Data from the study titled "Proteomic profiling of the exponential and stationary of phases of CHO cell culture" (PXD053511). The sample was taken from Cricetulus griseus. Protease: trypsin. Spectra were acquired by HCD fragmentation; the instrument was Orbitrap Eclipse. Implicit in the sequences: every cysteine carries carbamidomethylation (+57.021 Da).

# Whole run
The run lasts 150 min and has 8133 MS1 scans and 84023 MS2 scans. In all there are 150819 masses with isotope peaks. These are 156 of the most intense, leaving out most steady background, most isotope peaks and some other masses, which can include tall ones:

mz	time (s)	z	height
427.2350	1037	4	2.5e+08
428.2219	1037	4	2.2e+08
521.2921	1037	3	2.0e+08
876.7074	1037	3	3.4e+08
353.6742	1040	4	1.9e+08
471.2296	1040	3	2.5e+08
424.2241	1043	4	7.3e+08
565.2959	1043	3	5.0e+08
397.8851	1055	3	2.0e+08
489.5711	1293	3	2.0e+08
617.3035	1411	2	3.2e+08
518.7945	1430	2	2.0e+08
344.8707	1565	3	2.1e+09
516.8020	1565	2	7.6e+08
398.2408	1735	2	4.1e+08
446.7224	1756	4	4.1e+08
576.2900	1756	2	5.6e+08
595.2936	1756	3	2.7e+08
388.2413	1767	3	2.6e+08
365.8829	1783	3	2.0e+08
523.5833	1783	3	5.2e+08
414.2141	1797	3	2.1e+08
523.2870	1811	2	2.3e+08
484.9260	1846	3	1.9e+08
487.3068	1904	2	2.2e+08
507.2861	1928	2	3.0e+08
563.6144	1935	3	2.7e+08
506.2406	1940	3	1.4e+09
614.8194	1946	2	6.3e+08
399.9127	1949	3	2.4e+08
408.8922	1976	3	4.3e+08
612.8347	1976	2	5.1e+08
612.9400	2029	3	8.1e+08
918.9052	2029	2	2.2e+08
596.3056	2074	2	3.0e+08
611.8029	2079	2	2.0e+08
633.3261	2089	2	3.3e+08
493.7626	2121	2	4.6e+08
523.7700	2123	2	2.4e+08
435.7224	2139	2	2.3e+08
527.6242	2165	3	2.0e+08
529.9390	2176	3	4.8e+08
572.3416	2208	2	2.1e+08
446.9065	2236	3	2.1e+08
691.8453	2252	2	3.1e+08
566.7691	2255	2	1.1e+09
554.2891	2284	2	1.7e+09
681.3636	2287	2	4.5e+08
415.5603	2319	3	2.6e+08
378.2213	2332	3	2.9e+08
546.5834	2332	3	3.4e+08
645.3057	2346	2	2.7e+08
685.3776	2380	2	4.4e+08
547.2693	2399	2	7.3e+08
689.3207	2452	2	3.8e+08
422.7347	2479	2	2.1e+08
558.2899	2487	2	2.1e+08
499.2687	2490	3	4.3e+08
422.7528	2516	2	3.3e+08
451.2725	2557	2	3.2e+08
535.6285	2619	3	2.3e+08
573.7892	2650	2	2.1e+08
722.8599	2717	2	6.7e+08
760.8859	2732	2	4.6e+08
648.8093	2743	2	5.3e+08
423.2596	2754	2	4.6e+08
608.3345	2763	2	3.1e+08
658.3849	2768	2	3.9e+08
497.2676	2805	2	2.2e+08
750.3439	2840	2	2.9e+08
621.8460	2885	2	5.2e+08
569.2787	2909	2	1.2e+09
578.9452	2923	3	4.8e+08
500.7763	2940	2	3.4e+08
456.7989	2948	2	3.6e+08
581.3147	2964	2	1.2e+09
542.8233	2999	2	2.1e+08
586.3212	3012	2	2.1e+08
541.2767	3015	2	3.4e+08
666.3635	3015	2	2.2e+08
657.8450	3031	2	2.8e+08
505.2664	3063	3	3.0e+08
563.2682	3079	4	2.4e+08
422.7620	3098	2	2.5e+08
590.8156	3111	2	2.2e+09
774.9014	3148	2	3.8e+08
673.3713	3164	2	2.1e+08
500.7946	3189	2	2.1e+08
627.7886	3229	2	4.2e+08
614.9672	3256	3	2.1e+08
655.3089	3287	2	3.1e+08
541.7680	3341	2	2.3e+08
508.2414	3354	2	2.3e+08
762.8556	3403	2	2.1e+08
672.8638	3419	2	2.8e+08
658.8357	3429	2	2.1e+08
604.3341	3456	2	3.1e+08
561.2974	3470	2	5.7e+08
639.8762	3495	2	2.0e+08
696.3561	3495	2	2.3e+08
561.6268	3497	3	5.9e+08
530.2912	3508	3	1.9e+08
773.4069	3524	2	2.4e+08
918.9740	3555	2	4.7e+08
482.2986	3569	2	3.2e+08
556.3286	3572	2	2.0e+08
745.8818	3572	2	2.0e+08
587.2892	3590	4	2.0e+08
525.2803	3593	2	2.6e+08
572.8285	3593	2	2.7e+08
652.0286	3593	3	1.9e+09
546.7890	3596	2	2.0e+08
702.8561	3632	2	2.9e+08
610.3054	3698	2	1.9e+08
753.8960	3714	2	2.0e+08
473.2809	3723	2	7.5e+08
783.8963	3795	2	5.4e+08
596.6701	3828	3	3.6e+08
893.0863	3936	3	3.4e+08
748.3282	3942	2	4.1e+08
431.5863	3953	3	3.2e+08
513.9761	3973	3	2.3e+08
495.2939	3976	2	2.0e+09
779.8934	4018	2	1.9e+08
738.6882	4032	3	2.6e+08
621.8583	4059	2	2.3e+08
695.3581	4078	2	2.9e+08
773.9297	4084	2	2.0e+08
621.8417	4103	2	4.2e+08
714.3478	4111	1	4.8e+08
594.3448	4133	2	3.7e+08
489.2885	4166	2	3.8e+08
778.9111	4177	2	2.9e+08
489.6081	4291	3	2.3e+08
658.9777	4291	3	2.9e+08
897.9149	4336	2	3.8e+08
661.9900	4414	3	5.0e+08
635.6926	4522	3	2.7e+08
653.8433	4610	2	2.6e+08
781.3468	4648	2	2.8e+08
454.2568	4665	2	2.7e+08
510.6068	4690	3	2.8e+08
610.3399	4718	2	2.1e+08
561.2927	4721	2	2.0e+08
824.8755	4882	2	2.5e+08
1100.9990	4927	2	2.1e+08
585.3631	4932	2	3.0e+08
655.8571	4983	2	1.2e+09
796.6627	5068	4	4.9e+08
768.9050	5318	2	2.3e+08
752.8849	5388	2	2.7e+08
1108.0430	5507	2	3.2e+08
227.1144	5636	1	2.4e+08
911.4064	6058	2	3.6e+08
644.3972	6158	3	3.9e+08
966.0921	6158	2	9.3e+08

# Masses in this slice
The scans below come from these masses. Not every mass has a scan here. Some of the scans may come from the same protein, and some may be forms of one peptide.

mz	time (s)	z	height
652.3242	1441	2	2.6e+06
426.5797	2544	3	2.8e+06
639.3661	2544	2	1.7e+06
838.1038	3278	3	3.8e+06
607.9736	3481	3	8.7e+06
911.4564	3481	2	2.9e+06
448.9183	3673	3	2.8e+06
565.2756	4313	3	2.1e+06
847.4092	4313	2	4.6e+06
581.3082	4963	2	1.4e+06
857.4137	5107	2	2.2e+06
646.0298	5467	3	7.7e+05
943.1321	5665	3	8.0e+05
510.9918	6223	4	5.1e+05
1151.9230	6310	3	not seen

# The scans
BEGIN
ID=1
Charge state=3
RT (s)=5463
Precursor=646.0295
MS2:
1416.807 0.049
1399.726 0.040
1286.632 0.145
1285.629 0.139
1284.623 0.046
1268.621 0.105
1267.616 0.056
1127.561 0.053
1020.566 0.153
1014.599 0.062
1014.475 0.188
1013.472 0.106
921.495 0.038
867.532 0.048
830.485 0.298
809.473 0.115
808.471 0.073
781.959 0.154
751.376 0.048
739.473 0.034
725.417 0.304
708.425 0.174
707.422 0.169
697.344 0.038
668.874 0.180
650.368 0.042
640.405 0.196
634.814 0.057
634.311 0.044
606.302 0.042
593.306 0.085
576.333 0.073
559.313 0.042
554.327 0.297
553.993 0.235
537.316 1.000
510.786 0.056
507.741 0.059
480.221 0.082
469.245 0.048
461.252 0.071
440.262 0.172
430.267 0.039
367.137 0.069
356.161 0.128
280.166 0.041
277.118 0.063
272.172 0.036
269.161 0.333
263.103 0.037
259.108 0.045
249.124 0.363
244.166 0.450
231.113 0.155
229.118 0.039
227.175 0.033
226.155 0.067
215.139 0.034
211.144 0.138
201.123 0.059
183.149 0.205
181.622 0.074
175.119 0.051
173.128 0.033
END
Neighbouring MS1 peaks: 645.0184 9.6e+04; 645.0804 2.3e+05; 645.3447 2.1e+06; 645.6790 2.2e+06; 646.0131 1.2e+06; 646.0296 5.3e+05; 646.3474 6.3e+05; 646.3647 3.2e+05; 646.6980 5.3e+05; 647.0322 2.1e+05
Candidates, best first:
- EFPLLGQHFQVPISVPK (confidence 99%)
Source protein: Glutathione S-transferase kappa (Gstk1, A0A8C2L9Y4)
Annotation:
  244.17 y2
  430.27 y4
  640.41 y6
  739.47 y7
  867.53 y8
  1014.60 y9
  576.33 y10^2+
  668.87 y12^2+
  725.42 y13^2+
  781.96 y14^2+
  830.49 y15^2+
  553.99 y15^3+
  277.12 b2
  226.16 y2-H2O
  259.11 b2-H2O
  356.16 b3-H2O
  469.25 b4-H2O
  249.12 a2
  554.33 y15^3+ 13C
Probable second peptide in the scan: DNHLLGTFDLTGIPPAPR (3+, m/z 645.34): y1 175.12, y2 272.17, b3 367.14, y4 440.26, b4 480.22, y5 537.32, b5 593.31, y7 707.42, b7 751.38, y8 808.47, b9 1013.47, b12 1284.62

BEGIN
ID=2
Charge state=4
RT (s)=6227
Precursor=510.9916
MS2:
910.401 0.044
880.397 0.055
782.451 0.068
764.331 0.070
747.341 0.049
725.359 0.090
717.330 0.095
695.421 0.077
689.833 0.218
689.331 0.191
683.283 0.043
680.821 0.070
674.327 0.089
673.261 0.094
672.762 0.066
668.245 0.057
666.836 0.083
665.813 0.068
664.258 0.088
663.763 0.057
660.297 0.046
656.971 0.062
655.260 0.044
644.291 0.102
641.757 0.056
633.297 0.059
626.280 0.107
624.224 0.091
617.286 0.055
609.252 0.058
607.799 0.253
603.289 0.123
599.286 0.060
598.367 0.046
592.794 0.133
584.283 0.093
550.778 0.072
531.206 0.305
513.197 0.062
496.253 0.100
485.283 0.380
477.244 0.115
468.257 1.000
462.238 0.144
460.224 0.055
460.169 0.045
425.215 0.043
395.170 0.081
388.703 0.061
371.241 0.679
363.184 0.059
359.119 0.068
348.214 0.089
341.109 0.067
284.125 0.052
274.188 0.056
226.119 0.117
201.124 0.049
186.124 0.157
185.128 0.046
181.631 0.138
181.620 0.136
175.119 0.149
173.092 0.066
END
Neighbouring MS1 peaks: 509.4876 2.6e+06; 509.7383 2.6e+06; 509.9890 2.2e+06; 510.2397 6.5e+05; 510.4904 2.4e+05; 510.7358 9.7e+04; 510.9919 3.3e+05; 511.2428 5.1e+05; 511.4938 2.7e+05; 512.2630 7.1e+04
Candidates, best first: none found

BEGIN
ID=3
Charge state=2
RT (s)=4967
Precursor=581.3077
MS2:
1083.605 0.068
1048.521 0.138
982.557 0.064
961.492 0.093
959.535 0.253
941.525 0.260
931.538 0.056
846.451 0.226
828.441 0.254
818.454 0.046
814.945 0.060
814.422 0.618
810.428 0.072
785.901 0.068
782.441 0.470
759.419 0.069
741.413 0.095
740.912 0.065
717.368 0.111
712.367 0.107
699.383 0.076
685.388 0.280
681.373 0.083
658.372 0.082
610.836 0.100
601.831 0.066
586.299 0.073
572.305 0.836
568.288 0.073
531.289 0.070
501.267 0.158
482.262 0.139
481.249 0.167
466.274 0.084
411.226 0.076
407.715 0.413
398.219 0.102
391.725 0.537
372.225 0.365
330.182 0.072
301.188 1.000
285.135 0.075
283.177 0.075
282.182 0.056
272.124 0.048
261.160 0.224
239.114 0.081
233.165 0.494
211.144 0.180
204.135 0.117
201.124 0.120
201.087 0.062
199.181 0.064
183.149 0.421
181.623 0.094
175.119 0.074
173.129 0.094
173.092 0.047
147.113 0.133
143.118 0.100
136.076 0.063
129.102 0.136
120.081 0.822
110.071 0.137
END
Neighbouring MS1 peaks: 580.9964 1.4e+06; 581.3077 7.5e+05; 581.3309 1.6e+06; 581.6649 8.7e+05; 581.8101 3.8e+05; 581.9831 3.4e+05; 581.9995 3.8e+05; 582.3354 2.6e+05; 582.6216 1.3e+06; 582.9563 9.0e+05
Candidates, best first:
- ISFPWNEIR (confidence 99%)
Source protein: a variant or close relative of Moesin (Msn, A0A8C2N5H4)
Annotation:
  175.12 y1
  531.29 y4
  717.37 y5
  814.42 y6
  407.72 y6^2+
  961.49 y7
  481.25 y7^2+
  1048.52 y8
  201.12 b2
  330.18 b3-H2O
  173.13 a2
  572.31 prec-H2O^2+
  120.08 immonium F
Probable second peptide in the scan: LFLFHTSLPIAEAPGK (3+, m/z 581.00): y1 147.11, y2 204.14, b2 261.16, y3 301.19, y4 372.23, y5 501.27, b5 658.37, y7 685.39, b6 759.42, y8 782.44, b7 846.45, b8 959.54, y10 982.56, y11 1083.61

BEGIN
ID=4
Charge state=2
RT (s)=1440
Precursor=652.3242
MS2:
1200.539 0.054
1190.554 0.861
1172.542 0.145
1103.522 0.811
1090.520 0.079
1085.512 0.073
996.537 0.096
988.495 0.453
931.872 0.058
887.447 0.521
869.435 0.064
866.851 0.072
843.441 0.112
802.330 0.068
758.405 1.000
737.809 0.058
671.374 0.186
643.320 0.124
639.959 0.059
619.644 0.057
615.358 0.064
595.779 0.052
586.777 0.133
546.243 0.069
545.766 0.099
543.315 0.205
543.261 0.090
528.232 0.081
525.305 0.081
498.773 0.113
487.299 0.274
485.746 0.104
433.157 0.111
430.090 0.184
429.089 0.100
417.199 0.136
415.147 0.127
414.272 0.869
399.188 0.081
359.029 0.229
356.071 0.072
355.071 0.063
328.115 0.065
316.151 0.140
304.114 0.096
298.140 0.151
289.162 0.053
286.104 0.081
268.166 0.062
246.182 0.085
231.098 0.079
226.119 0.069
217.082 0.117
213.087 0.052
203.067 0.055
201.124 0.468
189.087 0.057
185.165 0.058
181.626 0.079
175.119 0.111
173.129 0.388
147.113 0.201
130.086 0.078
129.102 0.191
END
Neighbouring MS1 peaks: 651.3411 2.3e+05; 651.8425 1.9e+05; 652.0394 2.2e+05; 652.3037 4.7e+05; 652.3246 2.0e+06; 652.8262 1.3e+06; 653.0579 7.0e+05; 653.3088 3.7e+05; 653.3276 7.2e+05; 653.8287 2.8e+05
Candidates, best first:
- ISDTESQEPAVK (confidence 99%)
Source protein: Calcium uptake protein 2, mitochondrial (Micu2, A0A8C2MNG8)
Annotation:
  147.11 y1
  246.18 y2
  414.27 y4
  543.32 y5
  671.37 y6
  758.41 y7
  887.45 y8
  988.50 y9
  1103.52 y10
  1190.55 y11
  595.78 y11^2+
  201.12 b2
  316.15 b3
  417.20 b4
  546.24 b5
  129.10 y1-H2O
  130.09 y1-NH3
  525.31 y5-H2O
  869.44 y8-H2O
  485.75 y9-H2O^2+
  1085.51 y10-H2O
  543.26 y10-H2O^2+
  1172.54 y11-H2O
  586.78 y11-H2O^2+
  298.14 b3-H2O
  399.19 b4-H2O
  528.23 b5-H2O
  173.13 a2
  643.32 prec-H2O^2+
  189.09 internal DT-CO
  203.07 internal SD
  213.09 internal TE-H2O
  217.08 internal DT
  231.10 internal TE
  268.17 internal PAV
  286.10 internal SDT-H2O
  304.11 internal SDT
  433.16 internal SDTE

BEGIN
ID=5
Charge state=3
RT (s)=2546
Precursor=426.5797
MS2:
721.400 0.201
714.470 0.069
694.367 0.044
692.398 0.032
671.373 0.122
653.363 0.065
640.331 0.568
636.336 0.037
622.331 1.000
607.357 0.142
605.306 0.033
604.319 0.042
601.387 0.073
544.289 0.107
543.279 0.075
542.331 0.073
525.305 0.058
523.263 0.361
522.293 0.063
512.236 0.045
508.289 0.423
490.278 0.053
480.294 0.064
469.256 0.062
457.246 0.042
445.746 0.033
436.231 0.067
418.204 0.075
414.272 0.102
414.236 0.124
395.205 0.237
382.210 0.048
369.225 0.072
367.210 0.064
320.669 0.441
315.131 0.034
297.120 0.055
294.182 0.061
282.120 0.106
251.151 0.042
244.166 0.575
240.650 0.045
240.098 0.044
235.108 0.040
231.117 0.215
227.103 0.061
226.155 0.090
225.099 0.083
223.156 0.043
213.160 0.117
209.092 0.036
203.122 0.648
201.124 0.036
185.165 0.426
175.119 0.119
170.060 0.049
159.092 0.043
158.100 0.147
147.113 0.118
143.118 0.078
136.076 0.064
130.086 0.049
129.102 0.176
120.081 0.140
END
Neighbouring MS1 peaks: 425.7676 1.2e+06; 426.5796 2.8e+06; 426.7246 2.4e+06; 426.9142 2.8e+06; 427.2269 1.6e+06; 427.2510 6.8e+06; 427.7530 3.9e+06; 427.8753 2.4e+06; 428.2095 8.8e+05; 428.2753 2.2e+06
Candidates, best first:
- SHGLLVEQGIPK (confidence 99%)
Source protein: 5'-nucleotidase (Nt5c3a, A0A8C2M119)
Annotation:
  147.11 y1
  244.17 y2
  414.27 y4
  542.33 y5
  671.37 y6
  225.10 b2
  282.12 b3
  395.21 b4
  508.29 b5
  607.36 b6
  129.10 y1-H2O
  130.09 y1-NH3
  226.16 y2-H2O
  525.31 y5-NH3
  653.36 y6-H2O
  490.28 b5-H2O
  367.21 a4
  480.29 a5
  297.12 internal EQG-H2O
  315.13 internal EQG
Probable second peptide in the scan: MVVSFNR (2+, m/z 426.72): y1 175.12, b2 231.12, y3 436.23, y4 523.26, y5 622.33, y6 721.40

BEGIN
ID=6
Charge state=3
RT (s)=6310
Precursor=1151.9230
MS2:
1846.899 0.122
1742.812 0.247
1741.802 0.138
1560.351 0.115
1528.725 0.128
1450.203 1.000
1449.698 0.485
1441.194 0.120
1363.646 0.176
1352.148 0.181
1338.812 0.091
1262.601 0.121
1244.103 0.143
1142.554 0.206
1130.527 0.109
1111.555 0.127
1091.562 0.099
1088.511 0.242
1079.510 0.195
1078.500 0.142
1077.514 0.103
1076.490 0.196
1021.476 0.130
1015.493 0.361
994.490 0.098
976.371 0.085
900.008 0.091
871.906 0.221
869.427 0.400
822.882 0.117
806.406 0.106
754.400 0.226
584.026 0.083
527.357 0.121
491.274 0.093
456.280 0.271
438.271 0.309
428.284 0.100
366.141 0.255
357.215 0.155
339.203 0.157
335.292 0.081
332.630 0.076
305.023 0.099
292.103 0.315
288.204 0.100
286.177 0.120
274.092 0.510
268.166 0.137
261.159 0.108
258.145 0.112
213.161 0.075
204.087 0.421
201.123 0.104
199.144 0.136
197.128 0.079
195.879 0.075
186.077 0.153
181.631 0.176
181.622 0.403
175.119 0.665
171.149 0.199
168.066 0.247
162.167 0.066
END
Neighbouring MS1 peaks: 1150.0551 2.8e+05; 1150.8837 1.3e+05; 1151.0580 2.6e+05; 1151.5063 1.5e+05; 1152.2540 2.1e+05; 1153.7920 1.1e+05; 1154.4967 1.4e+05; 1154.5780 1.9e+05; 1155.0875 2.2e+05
Candidates, best first: no confident match

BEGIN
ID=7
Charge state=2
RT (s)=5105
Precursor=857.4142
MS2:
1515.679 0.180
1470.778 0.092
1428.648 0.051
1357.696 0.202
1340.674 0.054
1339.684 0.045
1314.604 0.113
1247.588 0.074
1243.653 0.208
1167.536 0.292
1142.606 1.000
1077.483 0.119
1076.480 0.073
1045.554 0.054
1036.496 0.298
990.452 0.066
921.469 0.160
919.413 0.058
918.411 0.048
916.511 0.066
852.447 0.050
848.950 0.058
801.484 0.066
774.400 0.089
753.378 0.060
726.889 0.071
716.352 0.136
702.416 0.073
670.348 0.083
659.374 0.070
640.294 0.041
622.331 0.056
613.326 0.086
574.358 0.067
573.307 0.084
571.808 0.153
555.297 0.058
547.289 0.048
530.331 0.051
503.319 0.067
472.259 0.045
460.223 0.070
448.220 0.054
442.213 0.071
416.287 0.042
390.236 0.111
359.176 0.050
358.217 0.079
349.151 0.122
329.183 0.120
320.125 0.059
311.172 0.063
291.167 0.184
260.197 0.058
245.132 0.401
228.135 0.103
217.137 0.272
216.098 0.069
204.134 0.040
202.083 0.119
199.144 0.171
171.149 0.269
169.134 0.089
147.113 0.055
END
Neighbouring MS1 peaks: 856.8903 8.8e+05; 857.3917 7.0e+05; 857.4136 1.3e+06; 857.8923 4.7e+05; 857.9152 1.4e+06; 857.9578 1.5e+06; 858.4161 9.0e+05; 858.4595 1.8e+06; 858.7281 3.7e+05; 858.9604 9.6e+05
Candidates, best first:
- VVSNFMDFDENGVLK (confidence 99%)
Source protein: 5'-nucleotidase (Nt5c3a, A0A8C2M119)
Annotation:
  147.11 y1
  260.20 y2
  416.29 y4
  530.33 y5
  659.37 y6
  774.40 y7
  921.47 y8
  1036.50 y9
  1167.54 y10
  1314.60 y11
  1428.65 y12
  1515.68 y13
  199.14 b2
  547.29 b5
  171.15 a2
  349.15 internal SNF
  448.22 internal VSNF
Probable second peptide in the scan: DGFFGLSASDPVGCQR (2+, m/z 856.89): b3 320.13, y6 716.35, y8 918.41, y10 1076.48

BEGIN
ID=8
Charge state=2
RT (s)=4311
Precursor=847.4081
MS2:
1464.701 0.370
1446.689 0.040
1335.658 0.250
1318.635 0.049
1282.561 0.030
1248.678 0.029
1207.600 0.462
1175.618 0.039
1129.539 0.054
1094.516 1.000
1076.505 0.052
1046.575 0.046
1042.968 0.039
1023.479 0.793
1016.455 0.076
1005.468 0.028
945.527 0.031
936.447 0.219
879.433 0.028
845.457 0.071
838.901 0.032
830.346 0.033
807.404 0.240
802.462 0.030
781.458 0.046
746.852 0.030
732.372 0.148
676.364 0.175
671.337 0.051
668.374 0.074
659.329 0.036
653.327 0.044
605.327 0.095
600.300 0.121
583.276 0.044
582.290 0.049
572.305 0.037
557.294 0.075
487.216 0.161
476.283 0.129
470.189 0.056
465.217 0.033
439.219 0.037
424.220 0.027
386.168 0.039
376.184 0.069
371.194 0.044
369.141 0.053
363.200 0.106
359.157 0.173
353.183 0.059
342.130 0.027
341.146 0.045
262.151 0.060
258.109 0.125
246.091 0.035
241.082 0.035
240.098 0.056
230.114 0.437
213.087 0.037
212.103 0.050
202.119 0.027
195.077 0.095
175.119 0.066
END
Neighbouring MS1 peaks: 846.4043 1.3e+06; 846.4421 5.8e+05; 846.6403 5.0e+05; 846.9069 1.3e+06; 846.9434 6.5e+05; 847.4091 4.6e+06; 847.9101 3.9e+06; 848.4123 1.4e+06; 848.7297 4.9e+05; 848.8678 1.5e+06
Candidates, best first:
- TQEQLASEMAELTSR (confidence 99%)
Source protein: Moesin (Msn, A0A8C2N5H4)
Annotation:
  175.12 y1
  262.15 y2
  363.20 y3
  476.28 y4
  605.33 y5
  676.36 y6
  807.40 y7
  936.45 y8
  1023.48 y9
  1094.52 y10
  1207.60 y11
  1335.66 y12
  1464.70 y13
  230.11 b2
  359.16 b3
  487.22 b4
  600.30 b5
  671.34 b6
  1005.47 y9-H2O
  1076.51 y10-H2O
  1318.64 y12-NH3
  1446.69 y13-H2O
  212.10 b2-H2O
  213.09 b2-NH3
  341.15 b3-H2O
  342.13 b3-NH3
  470.19 b4-NH3
  582.29 b5-H2O
  583.28 b5-NH3
  653.33 b6-H2O
  202.12 a2
  572.31 a5
  838.90 prec-NH3^2+
  240.10 internal QE-H2O
  258.11 internal QE
  353.18 internal EQL-H2O
  371.19 internal EQL
  386.17 internal QEQ

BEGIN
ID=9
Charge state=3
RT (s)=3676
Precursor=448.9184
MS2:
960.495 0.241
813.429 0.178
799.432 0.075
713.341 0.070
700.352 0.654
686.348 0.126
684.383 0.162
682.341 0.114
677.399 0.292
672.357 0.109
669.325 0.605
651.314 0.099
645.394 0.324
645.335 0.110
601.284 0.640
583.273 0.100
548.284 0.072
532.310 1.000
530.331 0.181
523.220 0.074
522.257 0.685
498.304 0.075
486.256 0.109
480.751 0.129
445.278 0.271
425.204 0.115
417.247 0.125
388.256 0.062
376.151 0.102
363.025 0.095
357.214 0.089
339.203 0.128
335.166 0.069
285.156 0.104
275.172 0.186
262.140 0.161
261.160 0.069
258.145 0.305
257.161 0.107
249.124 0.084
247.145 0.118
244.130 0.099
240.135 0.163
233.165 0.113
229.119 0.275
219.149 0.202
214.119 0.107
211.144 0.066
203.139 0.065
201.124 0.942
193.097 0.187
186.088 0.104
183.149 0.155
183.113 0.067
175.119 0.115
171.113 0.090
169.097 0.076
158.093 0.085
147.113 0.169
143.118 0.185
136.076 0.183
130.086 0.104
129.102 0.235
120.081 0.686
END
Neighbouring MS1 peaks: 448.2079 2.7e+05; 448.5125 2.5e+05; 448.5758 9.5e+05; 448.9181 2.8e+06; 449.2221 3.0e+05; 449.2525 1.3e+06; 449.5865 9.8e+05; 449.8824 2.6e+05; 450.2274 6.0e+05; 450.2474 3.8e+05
Candidates, best first:
- KDIEDVLSGIQK (confidence 99%)
Source protein: Calcium uptake protein 2, mitochondrial (Micu2, A0A8C2MNG8)
Annotation:
  147.11 y1
  275.17 y2
  388.26 y3
  445.28 y4
  532.31 y5
  645.39 y6
  244.13 b2
  357.21 b3
  486.26 b4
  601.28 b5
  700.35 b6
  813.43 b7
  129.10 y1-H2O
  130.09 y1-NH3
  257.16 y2-H2O
  258.15 y2-NH3
  339.20 b3-H2O
  583.27 b5-H2O
  682.34 b6-H2O
  672.36 a6

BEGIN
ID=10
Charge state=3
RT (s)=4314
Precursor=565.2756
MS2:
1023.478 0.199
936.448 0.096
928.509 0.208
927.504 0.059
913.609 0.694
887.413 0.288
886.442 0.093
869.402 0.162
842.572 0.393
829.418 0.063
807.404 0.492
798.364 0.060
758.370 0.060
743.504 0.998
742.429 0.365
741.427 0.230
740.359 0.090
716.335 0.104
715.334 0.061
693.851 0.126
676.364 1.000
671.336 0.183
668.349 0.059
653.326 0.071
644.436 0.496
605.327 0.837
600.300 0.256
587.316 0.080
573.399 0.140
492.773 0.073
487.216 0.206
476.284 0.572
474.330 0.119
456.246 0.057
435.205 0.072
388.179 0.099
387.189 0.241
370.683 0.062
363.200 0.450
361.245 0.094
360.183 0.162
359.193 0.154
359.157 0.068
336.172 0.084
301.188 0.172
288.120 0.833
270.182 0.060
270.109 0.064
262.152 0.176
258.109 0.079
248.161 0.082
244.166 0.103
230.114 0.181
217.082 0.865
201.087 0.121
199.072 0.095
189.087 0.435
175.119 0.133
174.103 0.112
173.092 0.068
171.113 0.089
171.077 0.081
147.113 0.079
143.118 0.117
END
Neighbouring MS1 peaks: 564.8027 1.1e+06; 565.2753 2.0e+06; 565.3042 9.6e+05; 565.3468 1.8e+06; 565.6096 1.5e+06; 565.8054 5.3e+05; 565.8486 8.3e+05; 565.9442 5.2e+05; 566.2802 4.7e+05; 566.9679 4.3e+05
The same neutral mass as scan 8, in a different charge state and at about the same time. Recurring here: that scan's y2, y3, y4, y5, y6, y7, y8 and y9.
Candidates, best first:
- TQEQLASEMAELTSR (confidence 99%)
Source protein: Moesin (Msn, A0A8C2N5H4)
Annotation:
  175.12 y1
  262.15 y2
  363.20 y3
  476.28 y4
  605.33 y5
  676.36 y6
  807.40 y7
  936.45 y8
  1023.48 y9
  230.11 b2
  359.16 b3
  487.22 b4
  600.30 b5
  671.34 b6
  758.37 b7
  887.41 b8
  587.32 y5-H2O
  653.33 b6-H2O
  740.36 b7-H2O
  869.40 b8-H2O
Probable second peptide in the scan: SEAVVAVLLTK (2+, m/z 565.35): y1 147.11, b2 217.08, y2 248.16, b3 288.12, y3 361.25, b4 387.19, y4 474.33, y5 573.40, y6 644.44, y7 743.50, y8 842.57, y9 913.61

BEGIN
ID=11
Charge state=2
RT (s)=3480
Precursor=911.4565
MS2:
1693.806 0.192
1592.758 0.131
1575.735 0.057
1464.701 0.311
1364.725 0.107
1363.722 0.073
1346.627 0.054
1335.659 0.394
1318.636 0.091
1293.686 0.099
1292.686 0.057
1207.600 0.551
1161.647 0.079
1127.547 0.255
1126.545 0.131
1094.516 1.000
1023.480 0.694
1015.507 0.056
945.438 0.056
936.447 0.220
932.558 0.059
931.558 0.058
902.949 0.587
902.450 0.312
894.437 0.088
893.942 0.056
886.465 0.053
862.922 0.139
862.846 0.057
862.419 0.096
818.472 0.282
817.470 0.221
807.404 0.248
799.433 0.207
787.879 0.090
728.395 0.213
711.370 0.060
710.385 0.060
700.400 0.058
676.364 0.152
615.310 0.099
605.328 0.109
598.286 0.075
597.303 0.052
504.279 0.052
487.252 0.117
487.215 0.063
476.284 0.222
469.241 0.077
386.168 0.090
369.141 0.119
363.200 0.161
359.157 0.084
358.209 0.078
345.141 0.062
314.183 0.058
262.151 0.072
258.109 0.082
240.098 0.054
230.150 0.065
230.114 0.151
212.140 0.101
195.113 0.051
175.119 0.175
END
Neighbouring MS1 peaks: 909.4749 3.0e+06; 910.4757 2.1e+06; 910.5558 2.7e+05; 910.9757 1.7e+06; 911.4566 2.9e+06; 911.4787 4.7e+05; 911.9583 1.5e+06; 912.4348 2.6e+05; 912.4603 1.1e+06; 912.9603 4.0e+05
Compared with scan 10, this peptide measures about 128.09 Da heavier. The peaks in common include scan 10's y2, y3, y4, y5, y6, y7, y8 and y9. Shifted by that mass: scan 10's b2 to 358.21 (b3 here), b3 to 487.25 (b4 here), b4 to 615.31 (b5 here), b5 to 728.40 (b6 here), b6 to 799.43 (b7 here).
Candidates, best first:
- KTQEQLASEMAELTSR (confidence 99%)
Source protein: Moesin (Msn, A0A8C2N5H4)
Annotation:
  175.12 y1
  262.15 y2
  363.20 y3
  476.28 y4
  605.33 y5
  676.36 y6
  807.40 y7
  936.45 y8
  1023.48 y9
  1094.52 y10
  1207.60 y11
  1335.66 y12
  1464.70 y13
  1592.76 y14
  1693.81 y15
  230.15 b2
  358.21 b3
  487.25 b4
  615.31 b5
  728.40 b6
  799.43 b7
  886.47 b8
  1015.51 b9
  1346.63 b12
  1318.64 y12-NH3
  1575.74 y14-NH3
  787.88 y14-H2O^2+
  212.14 b2-H2O
  469.24 b4-H2O
  597.30 b5-H2O
  598.29 b5-NH3
  710.39 b6-H2O
  711.37 b6-NH3
  700.40 a6
  902.45 prec-H2O^2+
  902.95 prec-NH3^2+
  230.11 internal TQ
  240.10 internal QE-H2O
  258.11 internal QE
  359.16 internal TQE
  386.17 internal QEQ
  487.22 internal TQEQ

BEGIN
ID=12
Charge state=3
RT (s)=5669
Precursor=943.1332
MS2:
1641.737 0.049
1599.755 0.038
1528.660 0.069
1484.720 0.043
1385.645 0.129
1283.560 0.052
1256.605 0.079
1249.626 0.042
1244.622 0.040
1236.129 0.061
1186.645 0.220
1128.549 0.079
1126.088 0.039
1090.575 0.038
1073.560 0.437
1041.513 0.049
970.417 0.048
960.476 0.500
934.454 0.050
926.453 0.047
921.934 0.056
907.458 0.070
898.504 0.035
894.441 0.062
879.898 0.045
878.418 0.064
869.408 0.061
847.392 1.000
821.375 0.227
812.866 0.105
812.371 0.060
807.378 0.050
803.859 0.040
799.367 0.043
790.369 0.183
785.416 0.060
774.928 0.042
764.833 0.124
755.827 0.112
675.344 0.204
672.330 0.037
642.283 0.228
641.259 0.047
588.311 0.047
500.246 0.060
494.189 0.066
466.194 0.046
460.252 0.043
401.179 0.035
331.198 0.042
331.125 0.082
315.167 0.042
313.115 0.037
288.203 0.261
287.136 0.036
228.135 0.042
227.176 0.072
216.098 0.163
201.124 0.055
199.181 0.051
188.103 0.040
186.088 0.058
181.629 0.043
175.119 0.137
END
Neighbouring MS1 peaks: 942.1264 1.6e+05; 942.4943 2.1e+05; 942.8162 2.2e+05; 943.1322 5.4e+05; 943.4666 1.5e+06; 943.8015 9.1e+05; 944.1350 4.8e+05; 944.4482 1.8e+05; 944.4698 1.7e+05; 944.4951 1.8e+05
Candidates, best first:
- NTDYFSELKDNSNIILLGDSQGDLR (confidence 99%)
Source protein: 5'-nucleotidase (Nt5c3a, A0A8C2M119)
Annotation:
  175.12 y1
  288.20 y2
  460.25 y4
  588.31 y5
  675.34 y6
  790.37 y7
  847.39 y8
  960.48 y9
  1073.56 y10
  1186.65 y11
  216.10 b2
  331.13 b3
  494.19 b4
  641.26 b5
  970.42 b8
  1528.66 b13
  764.83 b13^2+
  1641.74 b14
  821.38 b14^2+
  934.45 b16^2+
  313.12 b3-H2O
  755.83 b13-H2O^2+
  812.37 b14-H2O^2+
  812.87 b14-NH3^2+
  869.41 b15-NH3^2+
  188.10 a2
  466.19 a4
  186.09 internal QG
  199.18 internal II-CO
  227.18 internal II
  228.14 internal NI
  315.17 internal SNI

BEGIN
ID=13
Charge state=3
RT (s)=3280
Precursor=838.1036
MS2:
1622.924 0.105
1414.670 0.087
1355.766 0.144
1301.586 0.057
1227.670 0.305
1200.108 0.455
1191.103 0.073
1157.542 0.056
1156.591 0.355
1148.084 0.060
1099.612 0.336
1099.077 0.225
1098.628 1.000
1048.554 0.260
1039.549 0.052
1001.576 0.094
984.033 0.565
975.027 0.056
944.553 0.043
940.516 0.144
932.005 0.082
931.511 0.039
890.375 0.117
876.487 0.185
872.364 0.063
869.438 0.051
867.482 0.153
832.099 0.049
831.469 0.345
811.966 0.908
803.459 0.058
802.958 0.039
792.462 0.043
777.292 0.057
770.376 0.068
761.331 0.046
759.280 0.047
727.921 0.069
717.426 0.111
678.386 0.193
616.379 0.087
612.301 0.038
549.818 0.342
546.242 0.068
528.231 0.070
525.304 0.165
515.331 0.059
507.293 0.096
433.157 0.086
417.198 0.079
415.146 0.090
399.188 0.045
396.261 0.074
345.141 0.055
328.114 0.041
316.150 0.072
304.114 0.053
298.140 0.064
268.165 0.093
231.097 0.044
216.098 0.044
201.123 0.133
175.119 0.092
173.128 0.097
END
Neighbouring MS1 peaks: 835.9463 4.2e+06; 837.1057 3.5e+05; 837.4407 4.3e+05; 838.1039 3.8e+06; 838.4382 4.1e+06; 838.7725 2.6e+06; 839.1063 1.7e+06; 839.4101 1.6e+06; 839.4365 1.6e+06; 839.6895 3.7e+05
Against scan 4, this peptide measures about 1208.66 Da heavier. Recurring here: that scan's b2, b3, b4 and b5. Shifted by that mass, divided by the ion's charge: that scan's y1 to 1355.77 (y12 here), y4 to 1622.92 (y15 here), y11^2+ to 1200.11 (y22^2+ here).
Candidates, best first:
- ISDTESQEPAVKEPGINTTLQVR (confidence 99%)
Source protein: Calcium uptake protein 2, mitochondrial (Micu2, A0A8C2MNG8)
Annotation:
  175.12 y1
  515.33 y4
  616.38 y5
  717.43 y6
  831.47 y7
  944.55 y8
  1001.58 y9
  1098.63 y10
  549.82 y10^2+
  1227.67 y11
  1355.77 y12
  678.39 y12^2+
  727.92 y13^2+
  1622.92 y15
  811.97 y15^2+
  876.49 y16^2+
  940.52 y17^2+
  984.03 y18^2+
  1048.55 y19^2+
  1099.08 y20^2+
  1156.59 y21^2+
  1200.11 y22^2+
  201.12 b2
  316.15 b3
  417.20 b4
  546.24 b5
  761.33 b7
  890.38 b8
  1157.54 b11
  1414.67 b13
  802.96 y15-H2O^2+
  803.46 y15-NH3^2+
  867.48 y16-H2O^2+
  931.51 y17-H2O^2+
  932.01 y17-NH3^2+
  975.03 y18-H2O^2+
  1039.55 y19-H2O^2+
  1148.08 y21-NH3^2+
  1191.10 y22-H2O^2+
  298.14 b3-H2O
  399.19 b4-H2O
  528.23 b5-H2O
  872.36 b8-H2O
  173.13 a2
  832.10 prec-H2O^3+
  216.10 internal SQ
  231.10 internal TE
  268.17 internal PAV
  304.11 internal SDT
  345.14 internal ESQ
  396.26 internal PAVK
  433.16 internal SDTE
  525.30 internal PAVKE

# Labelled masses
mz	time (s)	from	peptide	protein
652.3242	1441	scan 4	ISDTESQEPAVK	Micu2
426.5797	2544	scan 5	SHGLLVEQGIPK	Nt5c3a
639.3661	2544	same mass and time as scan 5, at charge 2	SHGLLVEQGIPK	Nt5c3a
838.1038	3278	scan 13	ISDTESQEPAVKEPGINTTLQVR	Micu2
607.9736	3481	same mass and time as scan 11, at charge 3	KTQEQLASEMAELTSR	Msn
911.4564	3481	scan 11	KTQEQLASEMAELTSR	Msn
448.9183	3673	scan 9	KDIEDVLSGIQK	Micu2
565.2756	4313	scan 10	TQEQLASEMAELTSR	Msn
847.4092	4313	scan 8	TQEQLASEMAELTSR	Msn
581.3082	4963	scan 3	ISFPWNEIR	a variant or close relative of Msn
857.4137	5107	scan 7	VVSNFMDFDENGVLK	Nt5c3a
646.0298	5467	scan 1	EFPLLGQHFQVPISVPK	Gstk1
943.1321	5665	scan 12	NTDYFSELKDNSNIILLGDSQGDLR	Nt5c3a
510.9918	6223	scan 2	unknown	-
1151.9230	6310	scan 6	unknown	-

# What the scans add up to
- Scans 3, 8, 10 and 11: 3 peptides of Moesin (Msn, A0A8C2N5H4) or of its close relatives.
- Scans 4, 9 and 13: 3 peptides of Calcium uptake protein 2, mitochondrial (Micu2, A0A8C2MNG8). These scans cover residues 127-138 and 212-234 of its 431 residues.
- Scans 5, 7 and 12: 3 peptides of 5'-nucleotidase (Nt5c3a, A0A8C2M119). These scans cover residues 151-162, 221-235 and 254-278 of its 331 residues.